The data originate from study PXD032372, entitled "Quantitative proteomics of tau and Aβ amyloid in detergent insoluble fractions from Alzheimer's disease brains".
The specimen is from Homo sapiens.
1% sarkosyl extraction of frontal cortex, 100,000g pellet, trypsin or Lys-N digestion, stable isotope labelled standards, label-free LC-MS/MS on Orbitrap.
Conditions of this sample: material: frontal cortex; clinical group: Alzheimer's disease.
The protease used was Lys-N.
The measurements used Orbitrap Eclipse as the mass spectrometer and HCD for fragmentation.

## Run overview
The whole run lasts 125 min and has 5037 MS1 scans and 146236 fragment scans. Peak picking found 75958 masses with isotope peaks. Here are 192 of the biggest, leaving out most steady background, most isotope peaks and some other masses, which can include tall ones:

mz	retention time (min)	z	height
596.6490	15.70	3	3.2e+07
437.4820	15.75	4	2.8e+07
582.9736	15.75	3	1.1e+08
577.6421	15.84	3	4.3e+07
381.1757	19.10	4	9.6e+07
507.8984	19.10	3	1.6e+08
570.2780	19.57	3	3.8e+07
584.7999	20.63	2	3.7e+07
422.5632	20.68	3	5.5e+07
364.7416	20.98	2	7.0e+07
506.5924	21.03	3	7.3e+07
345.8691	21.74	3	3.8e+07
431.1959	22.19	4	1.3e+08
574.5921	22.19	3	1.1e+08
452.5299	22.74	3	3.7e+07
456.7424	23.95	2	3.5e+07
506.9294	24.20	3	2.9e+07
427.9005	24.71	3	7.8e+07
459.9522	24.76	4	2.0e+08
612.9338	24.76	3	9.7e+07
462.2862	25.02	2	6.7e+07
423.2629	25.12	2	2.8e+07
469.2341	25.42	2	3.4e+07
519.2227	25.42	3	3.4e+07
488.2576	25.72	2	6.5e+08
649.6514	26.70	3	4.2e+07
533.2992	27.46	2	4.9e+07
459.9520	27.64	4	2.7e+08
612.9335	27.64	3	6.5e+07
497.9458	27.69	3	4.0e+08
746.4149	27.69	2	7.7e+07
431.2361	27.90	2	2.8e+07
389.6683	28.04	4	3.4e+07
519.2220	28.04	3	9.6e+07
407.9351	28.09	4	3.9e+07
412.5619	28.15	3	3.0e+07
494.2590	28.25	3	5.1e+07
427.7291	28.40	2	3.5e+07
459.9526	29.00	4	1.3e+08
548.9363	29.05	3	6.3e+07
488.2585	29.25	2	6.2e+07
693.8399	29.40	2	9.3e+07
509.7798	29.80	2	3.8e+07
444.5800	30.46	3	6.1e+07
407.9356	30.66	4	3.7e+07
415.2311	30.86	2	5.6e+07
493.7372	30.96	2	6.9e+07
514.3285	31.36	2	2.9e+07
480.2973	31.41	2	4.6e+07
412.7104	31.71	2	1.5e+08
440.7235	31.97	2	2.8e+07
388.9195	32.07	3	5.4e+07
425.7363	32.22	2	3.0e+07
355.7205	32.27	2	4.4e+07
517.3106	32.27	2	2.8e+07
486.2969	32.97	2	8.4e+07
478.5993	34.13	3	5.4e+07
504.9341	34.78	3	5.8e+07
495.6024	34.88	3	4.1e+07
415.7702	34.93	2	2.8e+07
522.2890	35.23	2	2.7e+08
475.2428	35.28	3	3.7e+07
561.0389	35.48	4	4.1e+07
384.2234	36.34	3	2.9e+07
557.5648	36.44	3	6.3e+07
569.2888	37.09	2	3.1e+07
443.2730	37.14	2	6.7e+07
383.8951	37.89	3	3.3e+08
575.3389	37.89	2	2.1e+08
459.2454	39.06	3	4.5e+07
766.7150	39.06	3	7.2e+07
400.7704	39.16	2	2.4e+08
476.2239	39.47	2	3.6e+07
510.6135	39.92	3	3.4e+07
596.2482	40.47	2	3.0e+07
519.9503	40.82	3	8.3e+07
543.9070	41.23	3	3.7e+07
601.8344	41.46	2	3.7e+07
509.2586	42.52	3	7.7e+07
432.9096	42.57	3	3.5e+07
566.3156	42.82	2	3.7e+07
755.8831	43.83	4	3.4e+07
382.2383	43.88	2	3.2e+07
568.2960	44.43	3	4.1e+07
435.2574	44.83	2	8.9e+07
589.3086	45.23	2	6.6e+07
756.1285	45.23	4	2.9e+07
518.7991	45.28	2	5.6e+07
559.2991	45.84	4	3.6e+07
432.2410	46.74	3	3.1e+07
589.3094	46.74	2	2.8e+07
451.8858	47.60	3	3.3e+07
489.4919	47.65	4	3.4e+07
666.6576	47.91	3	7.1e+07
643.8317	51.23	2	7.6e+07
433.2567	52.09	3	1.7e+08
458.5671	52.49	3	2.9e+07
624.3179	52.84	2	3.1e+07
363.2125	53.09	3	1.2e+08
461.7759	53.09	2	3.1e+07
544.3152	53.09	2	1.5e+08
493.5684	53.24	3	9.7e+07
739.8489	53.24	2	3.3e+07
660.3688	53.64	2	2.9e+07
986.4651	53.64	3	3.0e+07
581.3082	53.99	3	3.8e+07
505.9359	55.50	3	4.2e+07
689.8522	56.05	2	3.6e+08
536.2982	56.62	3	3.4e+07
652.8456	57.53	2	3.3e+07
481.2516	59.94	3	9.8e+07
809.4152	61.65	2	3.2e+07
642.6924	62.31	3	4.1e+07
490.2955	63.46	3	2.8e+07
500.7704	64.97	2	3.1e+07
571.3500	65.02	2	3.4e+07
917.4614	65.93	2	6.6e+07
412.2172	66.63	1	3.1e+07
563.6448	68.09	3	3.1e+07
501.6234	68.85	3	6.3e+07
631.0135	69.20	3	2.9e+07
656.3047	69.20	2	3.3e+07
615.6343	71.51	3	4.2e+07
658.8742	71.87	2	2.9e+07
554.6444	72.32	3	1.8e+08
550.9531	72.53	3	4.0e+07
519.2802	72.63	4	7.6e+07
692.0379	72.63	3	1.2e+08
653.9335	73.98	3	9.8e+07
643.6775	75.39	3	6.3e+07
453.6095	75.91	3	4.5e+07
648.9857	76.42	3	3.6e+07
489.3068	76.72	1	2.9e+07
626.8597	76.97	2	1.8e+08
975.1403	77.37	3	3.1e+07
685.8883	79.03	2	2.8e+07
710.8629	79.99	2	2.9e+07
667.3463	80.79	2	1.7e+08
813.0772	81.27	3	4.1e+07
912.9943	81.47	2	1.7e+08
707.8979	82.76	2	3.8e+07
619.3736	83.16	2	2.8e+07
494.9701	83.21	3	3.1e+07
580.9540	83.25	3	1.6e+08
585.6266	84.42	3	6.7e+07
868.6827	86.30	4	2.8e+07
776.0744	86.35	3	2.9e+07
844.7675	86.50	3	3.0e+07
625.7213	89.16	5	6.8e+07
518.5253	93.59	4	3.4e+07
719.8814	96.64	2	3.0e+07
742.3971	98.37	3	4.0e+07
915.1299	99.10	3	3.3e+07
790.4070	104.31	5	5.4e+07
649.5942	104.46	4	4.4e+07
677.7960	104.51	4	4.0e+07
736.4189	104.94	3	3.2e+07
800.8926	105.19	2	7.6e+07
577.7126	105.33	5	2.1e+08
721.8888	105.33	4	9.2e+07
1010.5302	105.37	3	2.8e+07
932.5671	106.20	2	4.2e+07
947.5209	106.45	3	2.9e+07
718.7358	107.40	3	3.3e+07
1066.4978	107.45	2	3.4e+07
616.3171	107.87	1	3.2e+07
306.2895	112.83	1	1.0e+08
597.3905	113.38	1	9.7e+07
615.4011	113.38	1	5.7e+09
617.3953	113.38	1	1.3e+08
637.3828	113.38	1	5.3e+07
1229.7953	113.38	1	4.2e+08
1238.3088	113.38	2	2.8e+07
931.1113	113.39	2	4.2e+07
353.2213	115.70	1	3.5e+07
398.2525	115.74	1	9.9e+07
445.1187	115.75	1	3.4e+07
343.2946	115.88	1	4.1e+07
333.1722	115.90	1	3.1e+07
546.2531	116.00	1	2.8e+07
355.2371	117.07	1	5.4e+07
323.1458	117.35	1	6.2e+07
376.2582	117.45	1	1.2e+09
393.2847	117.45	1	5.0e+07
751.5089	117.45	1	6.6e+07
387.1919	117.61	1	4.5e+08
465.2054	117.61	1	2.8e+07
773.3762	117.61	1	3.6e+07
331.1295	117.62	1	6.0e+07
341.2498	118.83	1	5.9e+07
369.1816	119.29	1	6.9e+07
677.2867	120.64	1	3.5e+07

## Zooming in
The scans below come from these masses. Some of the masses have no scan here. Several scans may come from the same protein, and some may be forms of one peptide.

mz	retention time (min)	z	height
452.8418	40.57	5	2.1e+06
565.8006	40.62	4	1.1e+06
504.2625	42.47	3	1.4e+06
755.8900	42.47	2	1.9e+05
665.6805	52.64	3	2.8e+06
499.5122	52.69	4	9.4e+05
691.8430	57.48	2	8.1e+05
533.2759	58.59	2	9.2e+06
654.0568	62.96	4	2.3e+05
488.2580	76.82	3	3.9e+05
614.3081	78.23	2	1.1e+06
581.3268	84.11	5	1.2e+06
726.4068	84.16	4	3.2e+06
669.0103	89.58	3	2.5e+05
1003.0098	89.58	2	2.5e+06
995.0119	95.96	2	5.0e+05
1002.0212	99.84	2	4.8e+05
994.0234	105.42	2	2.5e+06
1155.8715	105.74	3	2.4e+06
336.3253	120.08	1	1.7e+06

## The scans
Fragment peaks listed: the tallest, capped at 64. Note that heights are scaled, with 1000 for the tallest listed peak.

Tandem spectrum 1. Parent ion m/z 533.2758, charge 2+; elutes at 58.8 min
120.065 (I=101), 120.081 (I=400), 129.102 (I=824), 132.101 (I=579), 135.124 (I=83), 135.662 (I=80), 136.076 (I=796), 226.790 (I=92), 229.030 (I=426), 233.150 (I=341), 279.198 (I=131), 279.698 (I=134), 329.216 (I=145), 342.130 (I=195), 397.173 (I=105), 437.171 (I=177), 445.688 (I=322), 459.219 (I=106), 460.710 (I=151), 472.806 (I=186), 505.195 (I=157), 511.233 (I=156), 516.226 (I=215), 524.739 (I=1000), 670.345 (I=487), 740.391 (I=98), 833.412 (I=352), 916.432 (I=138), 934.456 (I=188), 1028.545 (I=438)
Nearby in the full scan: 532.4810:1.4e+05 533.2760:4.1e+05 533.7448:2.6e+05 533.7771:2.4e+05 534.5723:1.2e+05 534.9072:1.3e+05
Annotation: {"132.101": "y1+", "233.150": "y2+", "511.233": "y4+", "329.216": "b3+", "670.345": "b6+", "833.412": "b7+", "934.456": "b8+", "916.432": "b8-H2O+", "459.219": "b8-NH3++", "342.130": "int PED", "505.195": "int PEDY", "136.076": "immonium Y"}
Peptide call: KLSPEDYTL - 99%

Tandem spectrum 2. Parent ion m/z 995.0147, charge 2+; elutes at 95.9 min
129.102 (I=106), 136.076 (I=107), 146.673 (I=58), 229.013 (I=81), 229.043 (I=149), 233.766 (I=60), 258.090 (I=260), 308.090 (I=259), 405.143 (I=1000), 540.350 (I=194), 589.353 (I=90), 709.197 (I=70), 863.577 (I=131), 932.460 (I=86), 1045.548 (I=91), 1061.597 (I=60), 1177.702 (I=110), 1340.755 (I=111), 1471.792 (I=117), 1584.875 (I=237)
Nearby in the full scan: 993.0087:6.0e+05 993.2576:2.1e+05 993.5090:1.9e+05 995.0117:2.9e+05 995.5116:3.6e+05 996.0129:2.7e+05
Annotation: {"308.090": "y2+", "405.143": "y3+", "540.350": "b6+", "863.577": "b9+", "1177.702": "b12+", "589.353": "b12++", "1340.755": "b13+", "1471.792": "b14+", "1584.875": "b15+", "258.090": "int PC[Carbamidomethyl]", "136.076": "immonium Y"}
Peptide call: KAIGAVPLIQGEYMIPC[Carbamidomethyl]E - 90%

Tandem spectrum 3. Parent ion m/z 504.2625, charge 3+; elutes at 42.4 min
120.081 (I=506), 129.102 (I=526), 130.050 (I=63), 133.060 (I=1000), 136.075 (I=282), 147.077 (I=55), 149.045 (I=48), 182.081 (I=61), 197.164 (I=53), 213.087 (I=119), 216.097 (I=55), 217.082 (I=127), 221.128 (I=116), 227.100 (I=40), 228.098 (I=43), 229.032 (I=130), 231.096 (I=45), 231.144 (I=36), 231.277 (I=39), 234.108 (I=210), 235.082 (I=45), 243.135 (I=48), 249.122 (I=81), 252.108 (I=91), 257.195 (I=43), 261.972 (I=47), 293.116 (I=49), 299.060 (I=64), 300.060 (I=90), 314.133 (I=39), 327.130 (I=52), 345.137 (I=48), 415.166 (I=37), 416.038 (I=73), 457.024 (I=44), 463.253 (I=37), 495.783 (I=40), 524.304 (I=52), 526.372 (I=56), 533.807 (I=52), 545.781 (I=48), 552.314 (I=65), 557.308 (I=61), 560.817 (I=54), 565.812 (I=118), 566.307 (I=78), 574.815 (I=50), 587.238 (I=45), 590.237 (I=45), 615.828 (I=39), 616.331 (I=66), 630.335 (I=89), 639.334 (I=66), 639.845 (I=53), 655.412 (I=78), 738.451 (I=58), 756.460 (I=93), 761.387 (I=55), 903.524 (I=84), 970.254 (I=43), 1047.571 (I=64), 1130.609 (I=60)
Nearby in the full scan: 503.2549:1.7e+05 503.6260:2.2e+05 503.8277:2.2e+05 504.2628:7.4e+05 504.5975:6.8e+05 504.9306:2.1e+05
Annotation: {"133.060": "y1+", "234.108": "y2+", "257.195": "b2+", "129.102": "b2++", "526.372": "b5+", "655.412": "b6+", "756.460": "b7+", "903.524": "b8+", "495.783": "b9++", "1047.571": "b10+", "524.304": "b10++", "574.815": "b11++", "639.334": "b12++", "216.097": "y2-H2O+", "217.082": "y2-NH3+", "345.137": "y3-H2O+", "590.237": "y6-H2O+", "738.451": "b7-H2O+", "1130.609": "b11-H2O+", "565.812": "b11-H2O++", "566.307": "b11-NH3++", "630.335": "b12-H2O++", "213.087": "int ET-H2O", "221.128": "int TF-CO", "231.096": "int ET", "243.135": "int LE", "249.122": "int TF", "120.081": "immonium F"}
Peptide call: KKGVLETFSGTETN - 99%

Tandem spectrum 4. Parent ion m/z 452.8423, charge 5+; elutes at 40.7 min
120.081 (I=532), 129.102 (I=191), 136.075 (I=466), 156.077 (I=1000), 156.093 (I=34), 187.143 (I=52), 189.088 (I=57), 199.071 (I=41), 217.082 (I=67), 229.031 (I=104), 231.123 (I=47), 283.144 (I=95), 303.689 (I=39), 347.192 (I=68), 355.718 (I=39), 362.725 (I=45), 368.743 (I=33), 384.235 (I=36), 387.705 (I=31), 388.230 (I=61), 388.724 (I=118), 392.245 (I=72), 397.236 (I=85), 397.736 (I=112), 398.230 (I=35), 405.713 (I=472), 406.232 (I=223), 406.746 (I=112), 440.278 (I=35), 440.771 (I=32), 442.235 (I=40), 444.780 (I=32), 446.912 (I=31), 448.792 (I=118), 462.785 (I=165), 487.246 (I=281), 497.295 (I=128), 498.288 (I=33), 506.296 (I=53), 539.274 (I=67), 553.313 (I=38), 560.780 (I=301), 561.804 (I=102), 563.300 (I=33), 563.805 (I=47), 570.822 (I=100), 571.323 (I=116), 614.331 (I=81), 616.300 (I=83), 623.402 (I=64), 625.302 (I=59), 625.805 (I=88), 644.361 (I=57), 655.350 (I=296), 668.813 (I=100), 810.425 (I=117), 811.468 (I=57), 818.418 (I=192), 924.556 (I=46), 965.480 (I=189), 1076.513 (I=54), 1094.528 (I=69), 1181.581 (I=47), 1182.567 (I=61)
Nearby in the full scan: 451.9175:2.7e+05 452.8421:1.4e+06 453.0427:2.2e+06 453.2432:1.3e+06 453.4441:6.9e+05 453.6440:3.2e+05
Annotation: {"156.077": "y1+", "442.235": "y4+", "810.425": "y7+", "405.713": "y7++", "487.246": "y8++", "560.780": "y9++", "625.302": "y10++", "668.813": "y11++", "623.402": "b5+", "355.718": "b6++", "811.468": "b7+", "924.556": "b8+", "462.785": "b8++", "506.296": "b9++", "570.822": "b10++", "644.361": "b11++", "616.300": "y10-H2O++", "303.689": "b5-NH3++", "397.236": "b7-H2O++", "397.736": "b7-NH3++", "497.295": "b9-H2O++", "189.088": "int ST", "199.071": "int SE-H2O", "217.082": "int SE", "655.350": "int PRDSAK", "120.081": "immonium F", "136.075": "immonium Y", "571.323": "b10++ isotope", "625.805": "y10++ isotope"}
Peptide call: KRIPQSTLSEFYPRDSAKH - 99%

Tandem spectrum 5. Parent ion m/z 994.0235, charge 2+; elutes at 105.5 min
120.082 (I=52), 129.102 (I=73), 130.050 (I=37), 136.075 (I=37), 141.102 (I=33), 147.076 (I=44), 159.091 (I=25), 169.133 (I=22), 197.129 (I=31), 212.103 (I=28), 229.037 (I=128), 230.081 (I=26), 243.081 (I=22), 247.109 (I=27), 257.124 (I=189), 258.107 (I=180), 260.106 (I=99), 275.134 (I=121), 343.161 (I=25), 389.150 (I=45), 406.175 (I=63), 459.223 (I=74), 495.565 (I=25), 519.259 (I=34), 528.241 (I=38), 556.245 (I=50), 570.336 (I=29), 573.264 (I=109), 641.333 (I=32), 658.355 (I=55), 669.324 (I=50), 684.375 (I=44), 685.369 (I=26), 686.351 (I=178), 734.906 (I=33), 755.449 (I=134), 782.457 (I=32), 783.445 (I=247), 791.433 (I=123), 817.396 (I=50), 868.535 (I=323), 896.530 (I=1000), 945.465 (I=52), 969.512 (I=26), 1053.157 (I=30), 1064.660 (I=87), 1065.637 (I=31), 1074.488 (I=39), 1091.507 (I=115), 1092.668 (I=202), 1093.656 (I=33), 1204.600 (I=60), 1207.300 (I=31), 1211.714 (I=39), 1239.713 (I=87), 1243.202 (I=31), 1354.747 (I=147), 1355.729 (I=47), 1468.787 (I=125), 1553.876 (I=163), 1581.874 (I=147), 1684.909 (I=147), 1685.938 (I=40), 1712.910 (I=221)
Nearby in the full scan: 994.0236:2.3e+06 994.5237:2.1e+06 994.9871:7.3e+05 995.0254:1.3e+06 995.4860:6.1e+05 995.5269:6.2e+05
Annotation: {"147.076": "y1+", "275.134": "y2+", "406.175": "y3+", "519.259": "y4+", "1091.507": "y9+", "1204.600": "y10+", "570.336": "b5+", "684.375": "b6+", "783.445": "b7+", "896.530": "b8+", "1239.713": "b11+", "1354.747": "b12+", "1468.787": "b13+", "734.906": "b13++", "1581.874": "b14+", "791.433": "b14++", "1712.910": "b15+", "130.050": "y1-NH3+", "257.124": "y2-H2O+", "258.107": "y2-NH3+", "389.150": "y3-NH3+", "1074.488": "y9-NH3+", "755.449": "a7+", "868.535": "a8+", "1553.876": "a14+", "1684.909": "a15+", "169.133": "int PV-CO", "197.129": "int PV", "260.106": "int MQ", "343.161": "int DNL", "459.223": "int PVFD", "573.264": "int PVFDN", "686.351": "int PVFDNL", "120.082": "immonium F"}
Peptide call: RISVNNVLPVFDNLMQQ - 99%

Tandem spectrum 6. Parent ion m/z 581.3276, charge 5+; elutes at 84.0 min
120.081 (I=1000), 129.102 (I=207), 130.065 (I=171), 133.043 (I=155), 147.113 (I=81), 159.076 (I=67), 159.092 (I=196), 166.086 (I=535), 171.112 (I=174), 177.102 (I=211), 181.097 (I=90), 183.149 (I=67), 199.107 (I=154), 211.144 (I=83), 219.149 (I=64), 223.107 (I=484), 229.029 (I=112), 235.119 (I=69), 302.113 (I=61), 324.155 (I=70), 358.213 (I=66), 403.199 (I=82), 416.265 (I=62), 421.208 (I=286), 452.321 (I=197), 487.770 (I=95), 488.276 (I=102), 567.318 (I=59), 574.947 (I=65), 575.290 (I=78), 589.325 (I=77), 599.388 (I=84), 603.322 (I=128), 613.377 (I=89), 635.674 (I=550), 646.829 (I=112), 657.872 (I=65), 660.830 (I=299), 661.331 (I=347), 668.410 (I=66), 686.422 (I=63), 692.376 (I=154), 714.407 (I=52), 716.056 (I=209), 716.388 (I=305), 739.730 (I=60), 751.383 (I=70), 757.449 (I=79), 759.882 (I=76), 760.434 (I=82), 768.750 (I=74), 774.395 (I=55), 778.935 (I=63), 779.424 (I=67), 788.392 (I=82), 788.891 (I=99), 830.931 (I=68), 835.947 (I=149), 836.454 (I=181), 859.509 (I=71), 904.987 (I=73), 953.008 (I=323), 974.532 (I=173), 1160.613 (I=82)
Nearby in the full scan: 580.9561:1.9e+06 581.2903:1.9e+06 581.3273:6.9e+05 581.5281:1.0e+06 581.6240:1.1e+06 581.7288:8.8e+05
Annotation: {"147.113": "y1+", "657.872": "y12++", "714.407": "y13++", "778.935": "y14++", "835.947": "y15++", "603.322": "y16+++", "953.008": "y17++", "635.674": "y17+++", "692.376": "y19+++", "716.056": "y20+++", "739.730": "y21+++", "768.750": "y22+++", "452.321": "b4+", "599.388": "b5+", "686.422": "b6+", "757.449": "b7+", "129.102": "y1-H2O+", "668.410": "b6-H2O+", "358.213": "int PIF", "120.081": "immonium F", "133.043": "immonium C(cam)", "716.388": "y20+++ isotope", "836.454": "y15++ isotope"}
Peptide call: KIPIFSAAGLPHNEIAAQIC[Carbamidomethyl]RQAGLVK - 90%
Further peaks fit a co-eluting peptide: KRSIQFVDWC[Carbamidomethyl]PTGF (3+), giving y1+ 166.086, y2+ 223.107, y3+ 324.155, y4+ 421.208, b5+ 613.377, b7+ 859.509, b9+ 1160.613

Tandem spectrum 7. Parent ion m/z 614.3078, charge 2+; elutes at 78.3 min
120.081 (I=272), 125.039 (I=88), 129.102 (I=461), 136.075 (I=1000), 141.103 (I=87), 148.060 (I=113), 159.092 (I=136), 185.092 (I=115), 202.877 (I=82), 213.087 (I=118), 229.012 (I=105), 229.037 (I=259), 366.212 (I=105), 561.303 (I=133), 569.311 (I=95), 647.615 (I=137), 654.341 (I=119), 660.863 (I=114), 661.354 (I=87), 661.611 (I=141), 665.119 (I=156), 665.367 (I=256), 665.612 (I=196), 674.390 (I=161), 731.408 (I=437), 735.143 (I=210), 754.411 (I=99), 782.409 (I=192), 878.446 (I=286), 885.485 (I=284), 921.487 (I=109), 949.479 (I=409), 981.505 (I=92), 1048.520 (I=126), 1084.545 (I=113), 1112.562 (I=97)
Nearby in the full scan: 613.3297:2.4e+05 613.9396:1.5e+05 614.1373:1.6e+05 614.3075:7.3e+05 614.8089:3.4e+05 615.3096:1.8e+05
Annotation: {"561.303": "b5+", "674.390": "b6+", "731.408": "b7+", "366.212": "b7++", "878.446": "b8+", "949.479": "b9+", "1112.562": "b10+", "885.485": "b9-CH4SO+", "921.487": "a9+", "1084.545": "a10+", "120.081": "immonium F", "136.075": "immonium Y"}
Peptide call: KFDGILGM[Oxidation]AYP - 99%

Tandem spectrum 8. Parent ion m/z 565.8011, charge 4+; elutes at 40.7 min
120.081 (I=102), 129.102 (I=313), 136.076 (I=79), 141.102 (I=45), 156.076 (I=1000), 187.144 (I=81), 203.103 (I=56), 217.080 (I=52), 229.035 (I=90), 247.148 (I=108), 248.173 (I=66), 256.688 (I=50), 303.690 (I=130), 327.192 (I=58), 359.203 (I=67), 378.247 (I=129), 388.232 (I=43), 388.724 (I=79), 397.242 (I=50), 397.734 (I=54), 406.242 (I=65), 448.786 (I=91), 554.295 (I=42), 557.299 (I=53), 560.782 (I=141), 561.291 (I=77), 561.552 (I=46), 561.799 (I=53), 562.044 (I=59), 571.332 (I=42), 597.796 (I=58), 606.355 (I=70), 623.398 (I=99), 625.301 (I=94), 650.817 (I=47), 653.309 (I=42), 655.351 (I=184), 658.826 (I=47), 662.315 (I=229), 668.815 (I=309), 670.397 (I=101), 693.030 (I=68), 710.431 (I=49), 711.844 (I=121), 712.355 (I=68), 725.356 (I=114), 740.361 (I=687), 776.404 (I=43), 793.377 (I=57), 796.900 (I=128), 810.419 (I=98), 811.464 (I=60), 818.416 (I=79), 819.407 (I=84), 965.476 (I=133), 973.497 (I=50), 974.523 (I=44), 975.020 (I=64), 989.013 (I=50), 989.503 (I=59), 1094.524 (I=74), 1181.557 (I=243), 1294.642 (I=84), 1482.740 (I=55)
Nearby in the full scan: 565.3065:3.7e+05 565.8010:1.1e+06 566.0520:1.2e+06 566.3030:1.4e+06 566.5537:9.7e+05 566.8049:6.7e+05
Same neutral mass as scan 4, at another charge and at about the same time. Shared peaks include that scan's b5+, y1+, y7+, y9++, y10++ and y11++.
Annotation: {"156.076": "y1+", "810.419": "y7+", "560.782": "y9++", "625.301": "y10++", "668.815": "y11++", "725.356": "y12++", "819.407": "y14++", "248.173": "b4++", "623.398": "b5+", "710.431": "b6+", "406.242": "b7++", "989.013": "b17++", "303.690": "b5-NH3++", "397.242": "b7-H2O++", "397.734": "b7-NH3++", "655.351": "int PRDSAK", "120.081": "immonium F", "136.076": "immonium Y"}
Peptide call: KRIPQSTLSEFYPRDSAKH - 99%

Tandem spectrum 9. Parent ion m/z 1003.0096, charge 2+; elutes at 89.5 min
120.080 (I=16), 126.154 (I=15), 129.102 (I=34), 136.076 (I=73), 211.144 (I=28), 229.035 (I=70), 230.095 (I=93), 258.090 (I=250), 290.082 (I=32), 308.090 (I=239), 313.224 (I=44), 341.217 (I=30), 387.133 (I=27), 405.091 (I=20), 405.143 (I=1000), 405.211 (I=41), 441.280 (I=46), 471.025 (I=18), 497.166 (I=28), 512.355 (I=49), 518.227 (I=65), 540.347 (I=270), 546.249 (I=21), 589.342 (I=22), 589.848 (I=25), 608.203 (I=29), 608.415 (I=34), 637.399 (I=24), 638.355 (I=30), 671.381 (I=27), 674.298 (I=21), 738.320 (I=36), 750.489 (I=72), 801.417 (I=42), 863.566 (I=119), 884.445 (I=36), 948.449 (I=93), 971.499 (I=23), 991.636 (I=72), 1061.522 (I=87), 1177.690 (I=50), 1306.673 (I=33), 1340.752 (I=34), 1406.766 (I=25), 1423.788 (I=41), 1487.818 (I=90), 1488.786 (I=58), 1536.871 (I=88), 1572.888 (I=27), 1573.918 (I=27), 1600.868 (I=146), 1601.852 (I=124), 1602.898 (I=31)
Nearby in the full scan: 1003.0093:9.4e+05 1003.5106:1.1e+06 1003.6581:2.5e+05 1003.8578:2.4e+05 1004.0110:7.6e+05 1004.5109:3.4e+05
Compared with scan 2, the neutral mass is about 15.99 Da heavier. Recurring here: that scan's b6+, b9+, b12+, b12++, b13+, y2+ and y3+. Shifted by that mass: that scan's b15+ to 1600.868.
Annotation: {"308.090": "y2+", "405.143": "y3+", "518.227": "y4+", "313.224": "b3+", "441.280": "b5+", "540.347": "b6+", "637.399": "b7+", "750.489": "b8+", "863.566": "b9+", "991.636": "b10+", "1177.690": "b12+", "589.342": "b12++", "1340.752": "b13+", "1600.868": "b15+", "290.082": "y2-H2O+", "387.133": "y3-H2O+", "1423.788": "b14-CH4SO+", "1536.871": "b15-CH4SO+", "512.355": "a6+", "211.144": "int PL", "230.095": "int PC[Carbamidomethyl]-CO", "258.090": "int PC[Carbamidomethyl]", "341.217": "int IGAV", "497.166": "int GEYM[Oxidation]", "136.076": "immonium Y", "589.848": "b12++ isotope"}
Peptide call: KAIGAVPLIQGEYM[Oxidation]IPC[Carbamidomethyl]E - 99%

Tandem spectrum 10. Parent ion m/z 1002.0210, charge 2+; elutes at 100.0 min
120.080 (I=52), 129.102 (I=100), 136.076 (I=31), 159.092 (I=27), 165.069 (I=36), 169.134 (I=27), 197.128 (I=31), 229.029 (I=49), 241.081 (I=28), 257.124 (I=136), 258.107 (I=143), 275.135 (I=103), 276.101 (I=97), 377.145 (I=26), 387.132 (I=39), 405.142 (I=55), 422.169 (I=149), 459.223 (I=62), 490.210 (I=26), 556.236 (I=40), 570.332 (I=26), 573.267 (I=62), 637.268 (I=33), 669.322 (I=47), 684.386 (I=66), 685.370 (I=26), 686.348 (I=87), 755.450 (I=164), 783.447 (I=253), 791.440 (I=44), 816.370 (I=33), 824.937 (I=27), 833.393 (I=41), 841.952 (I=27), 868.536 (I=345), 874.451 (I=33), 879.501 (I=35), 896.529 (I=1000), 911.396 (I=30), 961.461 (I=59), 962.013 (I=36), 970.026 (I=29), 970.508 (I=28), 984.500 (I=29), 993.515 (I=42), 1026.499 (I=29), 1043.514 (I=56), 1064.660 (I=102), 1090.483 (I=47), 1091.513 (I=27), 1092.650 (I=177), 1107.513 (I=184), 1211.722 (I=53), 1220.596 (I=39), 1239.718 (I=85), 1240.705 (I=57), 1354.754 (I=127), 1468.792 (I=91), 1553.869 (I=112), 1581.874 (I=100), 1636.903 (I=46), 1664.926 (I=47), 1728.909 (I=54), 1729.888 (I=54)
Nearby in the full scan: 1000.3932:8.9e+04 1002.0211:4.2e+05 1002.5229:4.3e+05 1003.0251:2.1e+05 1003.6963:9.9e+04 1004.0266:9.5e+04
Relative to scan 5, the neutral mass is about 15.99 Da heavier. The peaks in common include that scan's b7+, b8+, b11+, b12+, b13+, b14+, b14++ and y2+. Moved by the same mass: scan 5's b15+ to 1728.909, y3+ to 422.169, y9+ to 1107.513, y10+ to 1220.596.
Annotation: {"275.135": "y2+", "422.169": "y3+", "911.396": "y7+", "1107.513": "y9+", "1220.596": "y10+", "570.332": "b5+", "783.447": "b7+", "896.529": "b8+", "1092.650": "b10+", "1239.718": "b11+", "1354.754": "b12+", "1468.792": "b13+", "1581.874": "b14+", "791.440": "b14++", "1728.909": "b15+", "257.124": "y2-H2O+", "258.107": "y2-NH3+", "405.142": "y3-NH3+", "1043.514": "y9-CH4SO+", "1090.483": "y9-NH3+", "879.501": "b8-NH3+", "755.450": "a7+", "868.536": "a8+", "1064.660": "a10+", "1211.722": "a11+", "1553.869": "a14+", "970.026": "parent-CH4SO++", "993.515": "parent-NH3++", "169.134": "int PV-CO", "197.128": "int PV", "276.101": "int M[Oxidation]Q", "377.145": "int FDN", "459.223": "int PVFD", "573.267": "int PVFDN", "686.348": "int PVFDNL", "120.080": "immonium F"}
Peptide call: RISVNNVLPVFDNLM[Oxidation]QQ - 99%

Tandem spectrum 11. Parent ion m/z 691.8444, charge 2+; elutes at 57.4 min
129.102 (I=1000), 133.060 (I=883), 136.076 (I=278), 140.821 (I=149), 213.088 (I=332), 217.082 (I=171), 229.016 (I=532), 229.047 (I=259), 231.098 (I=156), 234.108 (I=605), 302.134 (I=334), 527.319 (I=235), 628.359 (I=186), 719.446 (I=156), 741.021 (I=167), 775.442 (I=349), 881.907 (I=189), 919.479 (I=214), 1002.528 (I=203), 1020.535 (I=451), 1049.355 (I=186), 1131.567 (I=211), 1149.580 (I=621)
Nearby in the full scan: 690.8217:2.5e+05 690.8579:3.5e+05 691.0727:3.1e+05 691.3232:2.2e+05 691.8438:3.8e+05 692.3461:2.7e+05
Compared with scan 3, this peptide measures about 128.09 Da lighter. Shared peaks include that scan's y1+ and y2+. Shifted by that mass: scan 3's b6+ to 527.319 (b5+ here), b7+ to 628.359 (b6+ here), b8+ to 775.442 (b7+ here), b10+ to 919.479 (b9+ here).
Annotation: {"133.060": "y1+", "234.108": "y2+", "527.319": "b5+", "628.359": "b6+", "775.442": "b7+", "919.479": "b9+", "1020.535": "b10+", "1149.580": "b11+", "217.082": "y2-NH3+", "1002.528": "b10-H2O+", "1131.567": "b11-H2O+", "213.088": "int ET-H2O", "231.098": "int ET"}
Peptide call: KGVLETFSGTETN - 99%

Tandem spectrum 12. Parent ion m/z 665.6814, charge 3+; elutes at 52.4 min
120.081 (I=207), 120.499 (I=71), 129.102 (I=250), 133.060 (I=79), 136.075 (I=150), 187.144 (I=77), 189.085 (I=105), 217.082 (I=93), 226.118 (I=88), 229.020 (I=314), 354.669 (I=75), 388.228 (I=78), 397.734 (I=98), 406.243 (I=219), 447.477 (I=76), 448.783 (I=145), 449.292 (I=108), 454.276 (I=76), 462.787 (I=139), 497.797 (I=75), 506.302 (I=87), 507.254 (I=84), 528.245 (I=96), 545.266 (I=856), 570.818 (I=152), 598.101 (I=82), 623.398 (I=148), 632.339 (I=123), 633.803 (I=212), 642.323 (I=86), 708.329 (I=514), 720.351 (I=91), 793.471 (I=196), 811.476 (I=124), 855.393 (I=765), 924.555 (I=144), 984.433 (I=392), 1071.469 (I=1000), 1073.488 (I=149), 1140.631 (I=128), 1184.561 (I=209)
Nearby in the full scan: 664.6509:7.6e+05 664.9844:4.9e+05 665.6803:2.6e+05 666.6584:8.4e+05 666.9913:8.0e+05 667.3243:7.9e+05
Relative to scan 4, this peptide measures about 265.15 Da lighter. The peaks in common include scan 4's b5+, b7+, b8+, b8++, b9++ and b10++. Moved by the same mass, divided by the ion's charge: that scan's y7+ to 545.266 (y5+ here), y8++ to 354.669 (y6++ here).
Annotation: {"545.266": "y5+", "708.329": "y6+", "354.669": "y6++", "855.393": "y7+", "984.433": "y8+", "1071.469": "y9+", "1184.561": "y10+", "623.398": "b5+", "811.476": "b7+", "406.243": "b7++", "924.555": "b8+", "462.787": "b8++", "506.302": "b9++", "1140.631": "b10+", "570.818": "b10++", "528.245": "y5-NH3+", "793.471": "b7-H2O+", "397.734": "b7-NH3++", "454.276": "b8-NH3++", "189.085": "int ST", "217.082": "int SE", "226.118": "int PQ", "120.081": "immonium F", "136.075": "immonium Y"}
Peptide call: KRIPQSTLSEFYPRDSA - 90%

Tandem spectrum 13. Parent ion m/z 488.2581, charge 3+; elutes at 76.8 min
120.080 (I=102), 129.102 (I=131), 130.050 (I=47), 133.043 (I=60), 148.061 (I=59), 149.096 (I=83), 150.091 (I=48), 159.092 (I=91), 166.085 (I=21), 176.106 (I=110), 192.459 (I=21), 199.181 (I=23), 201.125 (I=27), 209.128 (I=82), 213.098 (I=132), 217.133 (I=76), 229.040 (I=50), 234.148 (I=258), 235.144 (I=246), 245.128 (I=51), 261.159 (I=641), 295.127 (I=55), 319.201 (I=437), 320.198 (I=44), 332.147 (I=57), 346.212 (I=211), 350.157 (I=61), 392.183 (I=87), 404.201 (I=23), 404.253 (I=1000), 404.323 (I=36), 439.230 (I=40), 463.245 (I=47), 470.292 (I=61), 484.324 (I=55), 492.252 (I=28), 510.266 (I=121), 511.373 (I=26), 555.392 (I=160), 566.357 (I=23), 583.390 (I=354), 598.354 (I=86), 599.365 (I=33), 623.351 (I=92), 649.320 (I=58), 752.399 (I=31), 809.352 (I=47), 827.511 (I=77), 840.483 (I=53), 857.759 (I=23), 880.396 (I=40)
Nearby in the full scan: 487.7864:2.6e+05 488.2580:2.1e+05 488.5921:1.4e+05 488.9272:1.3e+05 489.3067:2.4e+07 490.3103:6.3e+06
Annotation: {"213.098": "y1+", "350.157": "y2+", "463.245": "y3+", "649.320": "y4+", "809.352": "y5+", "880.396": "y6+", "470.292": "b4+", "583.390": "b5+", "332.147": "y2-H2O+", "566.357": "b5-NH3+", "319.201": "b6-NH3++", "492.252": "b8-NH3++", "133.043": "immonium C(cam)", "159.092": "immonium W"}
Peptide call: KLLDIAC[Carbamidomethyl]WIHH[Carbamidomethyl] - 75% / another sequence or form - 25%

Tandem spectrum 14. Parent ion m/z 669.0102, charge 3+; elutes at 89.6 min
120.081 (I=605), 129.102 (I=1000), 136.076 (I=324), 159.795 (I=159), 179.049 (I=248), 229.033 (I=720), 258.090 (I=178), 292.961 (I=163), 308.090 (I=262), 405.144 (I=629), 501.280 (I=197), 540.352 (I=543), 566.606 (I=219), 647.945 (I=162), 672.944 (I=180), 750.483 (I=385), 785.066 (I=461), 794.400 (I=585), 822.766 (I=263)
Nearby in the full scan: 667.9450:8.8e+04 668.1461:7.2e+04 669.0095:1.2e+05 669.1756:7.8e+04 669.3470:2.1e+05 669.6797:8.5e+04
The same neutral mass as scan 9, at another charge and at about the same time. The peaks in common include scan 9's b6+, b8+, y2+ and y3+.
Annotation: {"308.090": "y2+", "405.144": "y3+", "540.352": "b6+", "750.483": "b8+", "136.076": "immonium Y"}
Peptide call: KAIGAVPLIQGEYM[Oxidation]IPC[Carbamidomethyl]E - 60% / another sequence or form - 40%

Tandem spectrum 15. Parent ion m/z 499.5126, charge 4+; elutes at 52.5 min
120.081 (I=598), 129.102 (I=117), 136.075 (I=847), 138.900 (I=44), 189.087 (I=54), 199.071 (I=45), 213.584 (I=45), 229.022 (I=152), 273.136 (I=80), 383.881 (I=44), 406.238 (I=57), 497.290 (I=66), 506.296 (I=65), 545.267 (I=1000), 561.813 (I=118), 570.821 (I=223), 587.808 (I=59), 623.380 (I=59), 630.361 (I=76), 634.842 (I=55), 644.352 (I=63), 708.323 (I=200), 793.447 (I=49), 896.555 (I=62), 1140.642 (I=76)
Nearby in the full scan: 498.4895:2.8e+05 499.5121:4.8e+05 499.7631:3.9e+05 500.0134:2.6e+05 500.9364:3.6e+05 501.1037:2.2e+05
The same neutral mass as scan 12, in a different charge state and at about the same time. Recurring here: that scan's b7++, b9++, b10+, b10++, y5+ and y6+.
Annotation: {"545.267": "y5+", "273.136": "y5++", "708.323": "y6+", "406.238": "b7++", "506.296": "b9++", "1140.642": "b10+", "570.821": "b10++", "644.352": "b11++", "793.447": "b7-H2O+", "497.290": "b9-H2O++", "561.813": "b10-H2O++", "189.087": "int ST", "120.081": "immonium F", "136.075": "immonium Y"}
Peptide call: KRIPQSTLSEFYPRDSA - 90%

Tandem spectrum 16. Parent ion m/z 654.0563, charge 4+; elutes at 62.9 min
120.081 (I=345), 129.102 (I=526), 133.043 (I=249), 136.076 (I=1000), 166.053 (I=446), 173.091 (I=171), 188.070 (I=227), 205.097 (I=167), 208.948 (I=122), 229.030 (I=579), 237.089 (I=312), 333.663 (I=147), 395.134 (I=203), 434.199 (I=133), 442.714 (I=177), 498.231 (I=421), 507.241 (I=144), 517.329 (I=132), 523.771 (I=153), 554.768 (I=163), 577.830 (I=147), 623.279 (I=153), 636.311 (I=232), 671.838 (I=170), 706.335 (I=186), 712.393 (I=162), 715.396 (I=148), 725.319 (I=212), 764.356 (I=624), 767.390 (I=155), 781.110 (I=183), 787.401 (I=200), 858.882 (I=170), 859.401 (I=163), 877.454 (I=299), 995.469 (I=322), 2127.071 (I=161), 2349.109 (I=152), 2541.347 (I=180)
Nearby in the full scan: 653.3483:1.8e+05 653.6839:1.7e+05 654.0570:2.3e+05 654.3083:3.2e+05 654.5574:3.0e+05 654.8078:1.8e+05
Annotation: {"166.053": "y1+", "237.089": "y2+", "764.356": "y7+", "877.454": "y8+", "333.663": "b6++", "434.199": "b8++", "995.469": "b9+", "498.231": "b9++", "554.768": "b10++", "636.311": "b11++", "173.091": "y2-CH4SO+", "395.134": "int YAC[Carbamidomethyl]", "133.043": "immonium C(cam)", "136.076": "immonium Y"}
Peptide call: KDHADVSNQLYAC[Carbamidomethyl]YAIGKDVQAM[Oxidation] - 90%

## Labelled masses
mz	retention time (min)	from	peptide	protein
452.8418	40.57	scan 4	KRIPQSTLSEFYPRDSAKH	ATP6V1B2
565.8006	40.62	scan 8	KRIPQSTLSEFYPRDSAKH	ATP6V1B2
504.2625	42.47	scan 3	KKGVLETFSGTETN	AK3
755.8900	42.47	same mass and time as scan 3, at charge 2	KKGVLETFSGTETN	AK3
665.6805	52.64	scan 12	KRIPQSTLSEFYPRDSA	ATP6V1B2
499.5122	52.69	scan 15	KRIPQSTLSEFYPRDSA	ATP6V1B2
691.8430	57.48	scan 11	KGVLETFSGTETN	AK3
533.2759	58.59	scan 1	KLSPEDYTL	CTSD
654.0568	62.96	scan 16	KDHADVSNQLYAC[Carbamidomethyl]YAIGKDVQAM[Oxidation]	ATP6V1B2
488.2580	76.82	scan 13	KLLDIAC[Carbamidomethyl]WIHH[Carbamidomethyl] (uncertain)	CTSD, if the peptide is right
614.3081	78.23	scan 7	KFDGILGM[Oxidation]AYP	CTSD
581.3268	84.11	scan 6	KIPIFSAAGLPHNEIAAQIC[Carbamidomethyl]RQAGLVK	ATP6V1B2 (or a close relative)
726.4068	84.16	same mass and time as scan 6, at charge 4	KIPIFSAAGLPHNEIAAQIC[Carbamidomethyl]RQAGLVK	ATP6V1B2 (or a close relative)
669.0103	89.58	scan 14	KAIGAVPLIQGEYM[Oxidation]IPC[Carbamidomethyl]E (uncertain)	CTSD, if the peptide is right
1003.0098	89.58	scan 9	KAIGAVPLIQGEYM[Oxidation]IPC[Carbamidomethyl]E	CTSD
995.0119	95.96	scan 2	KAIGAVPLIQGEYMIPC[Carbamidomethyl]E	CTSD
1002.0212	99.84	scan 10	RISVNNVLPVFDNLM[Oxidation]QQ	CTSD
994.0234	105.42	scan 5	RISVNNVLPVFDNLMQQ	CTSD
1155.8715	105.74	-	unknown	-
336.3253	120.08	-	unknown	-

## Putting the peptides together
- Scans 1, 2, 5, 7, 9 and 10: 4 peptides of Cathepsin D (CTSD, P07339). These scans cover residues 194-221, 313-330 and 348-356 of its 412 residues. Scans 13 and 14 may belong here too.
- Scans 3 and 11: 2 peptides of GTP:AMP phosphotransferase AK3, mitochondrial (AK3, Q9UIJ7). These scans cover residues 189-202 of its 227 residues.
- Scans 4, 6, 8, 12, 15 and 16: 4 peptides of V-type proton ATPase subunit B, brain isoform (ATP6V1B2, P21281). These scans cover residues 188-214, 413-435 and 493-511 of its 511 residues. 1 of the peptides could also come from a close relative.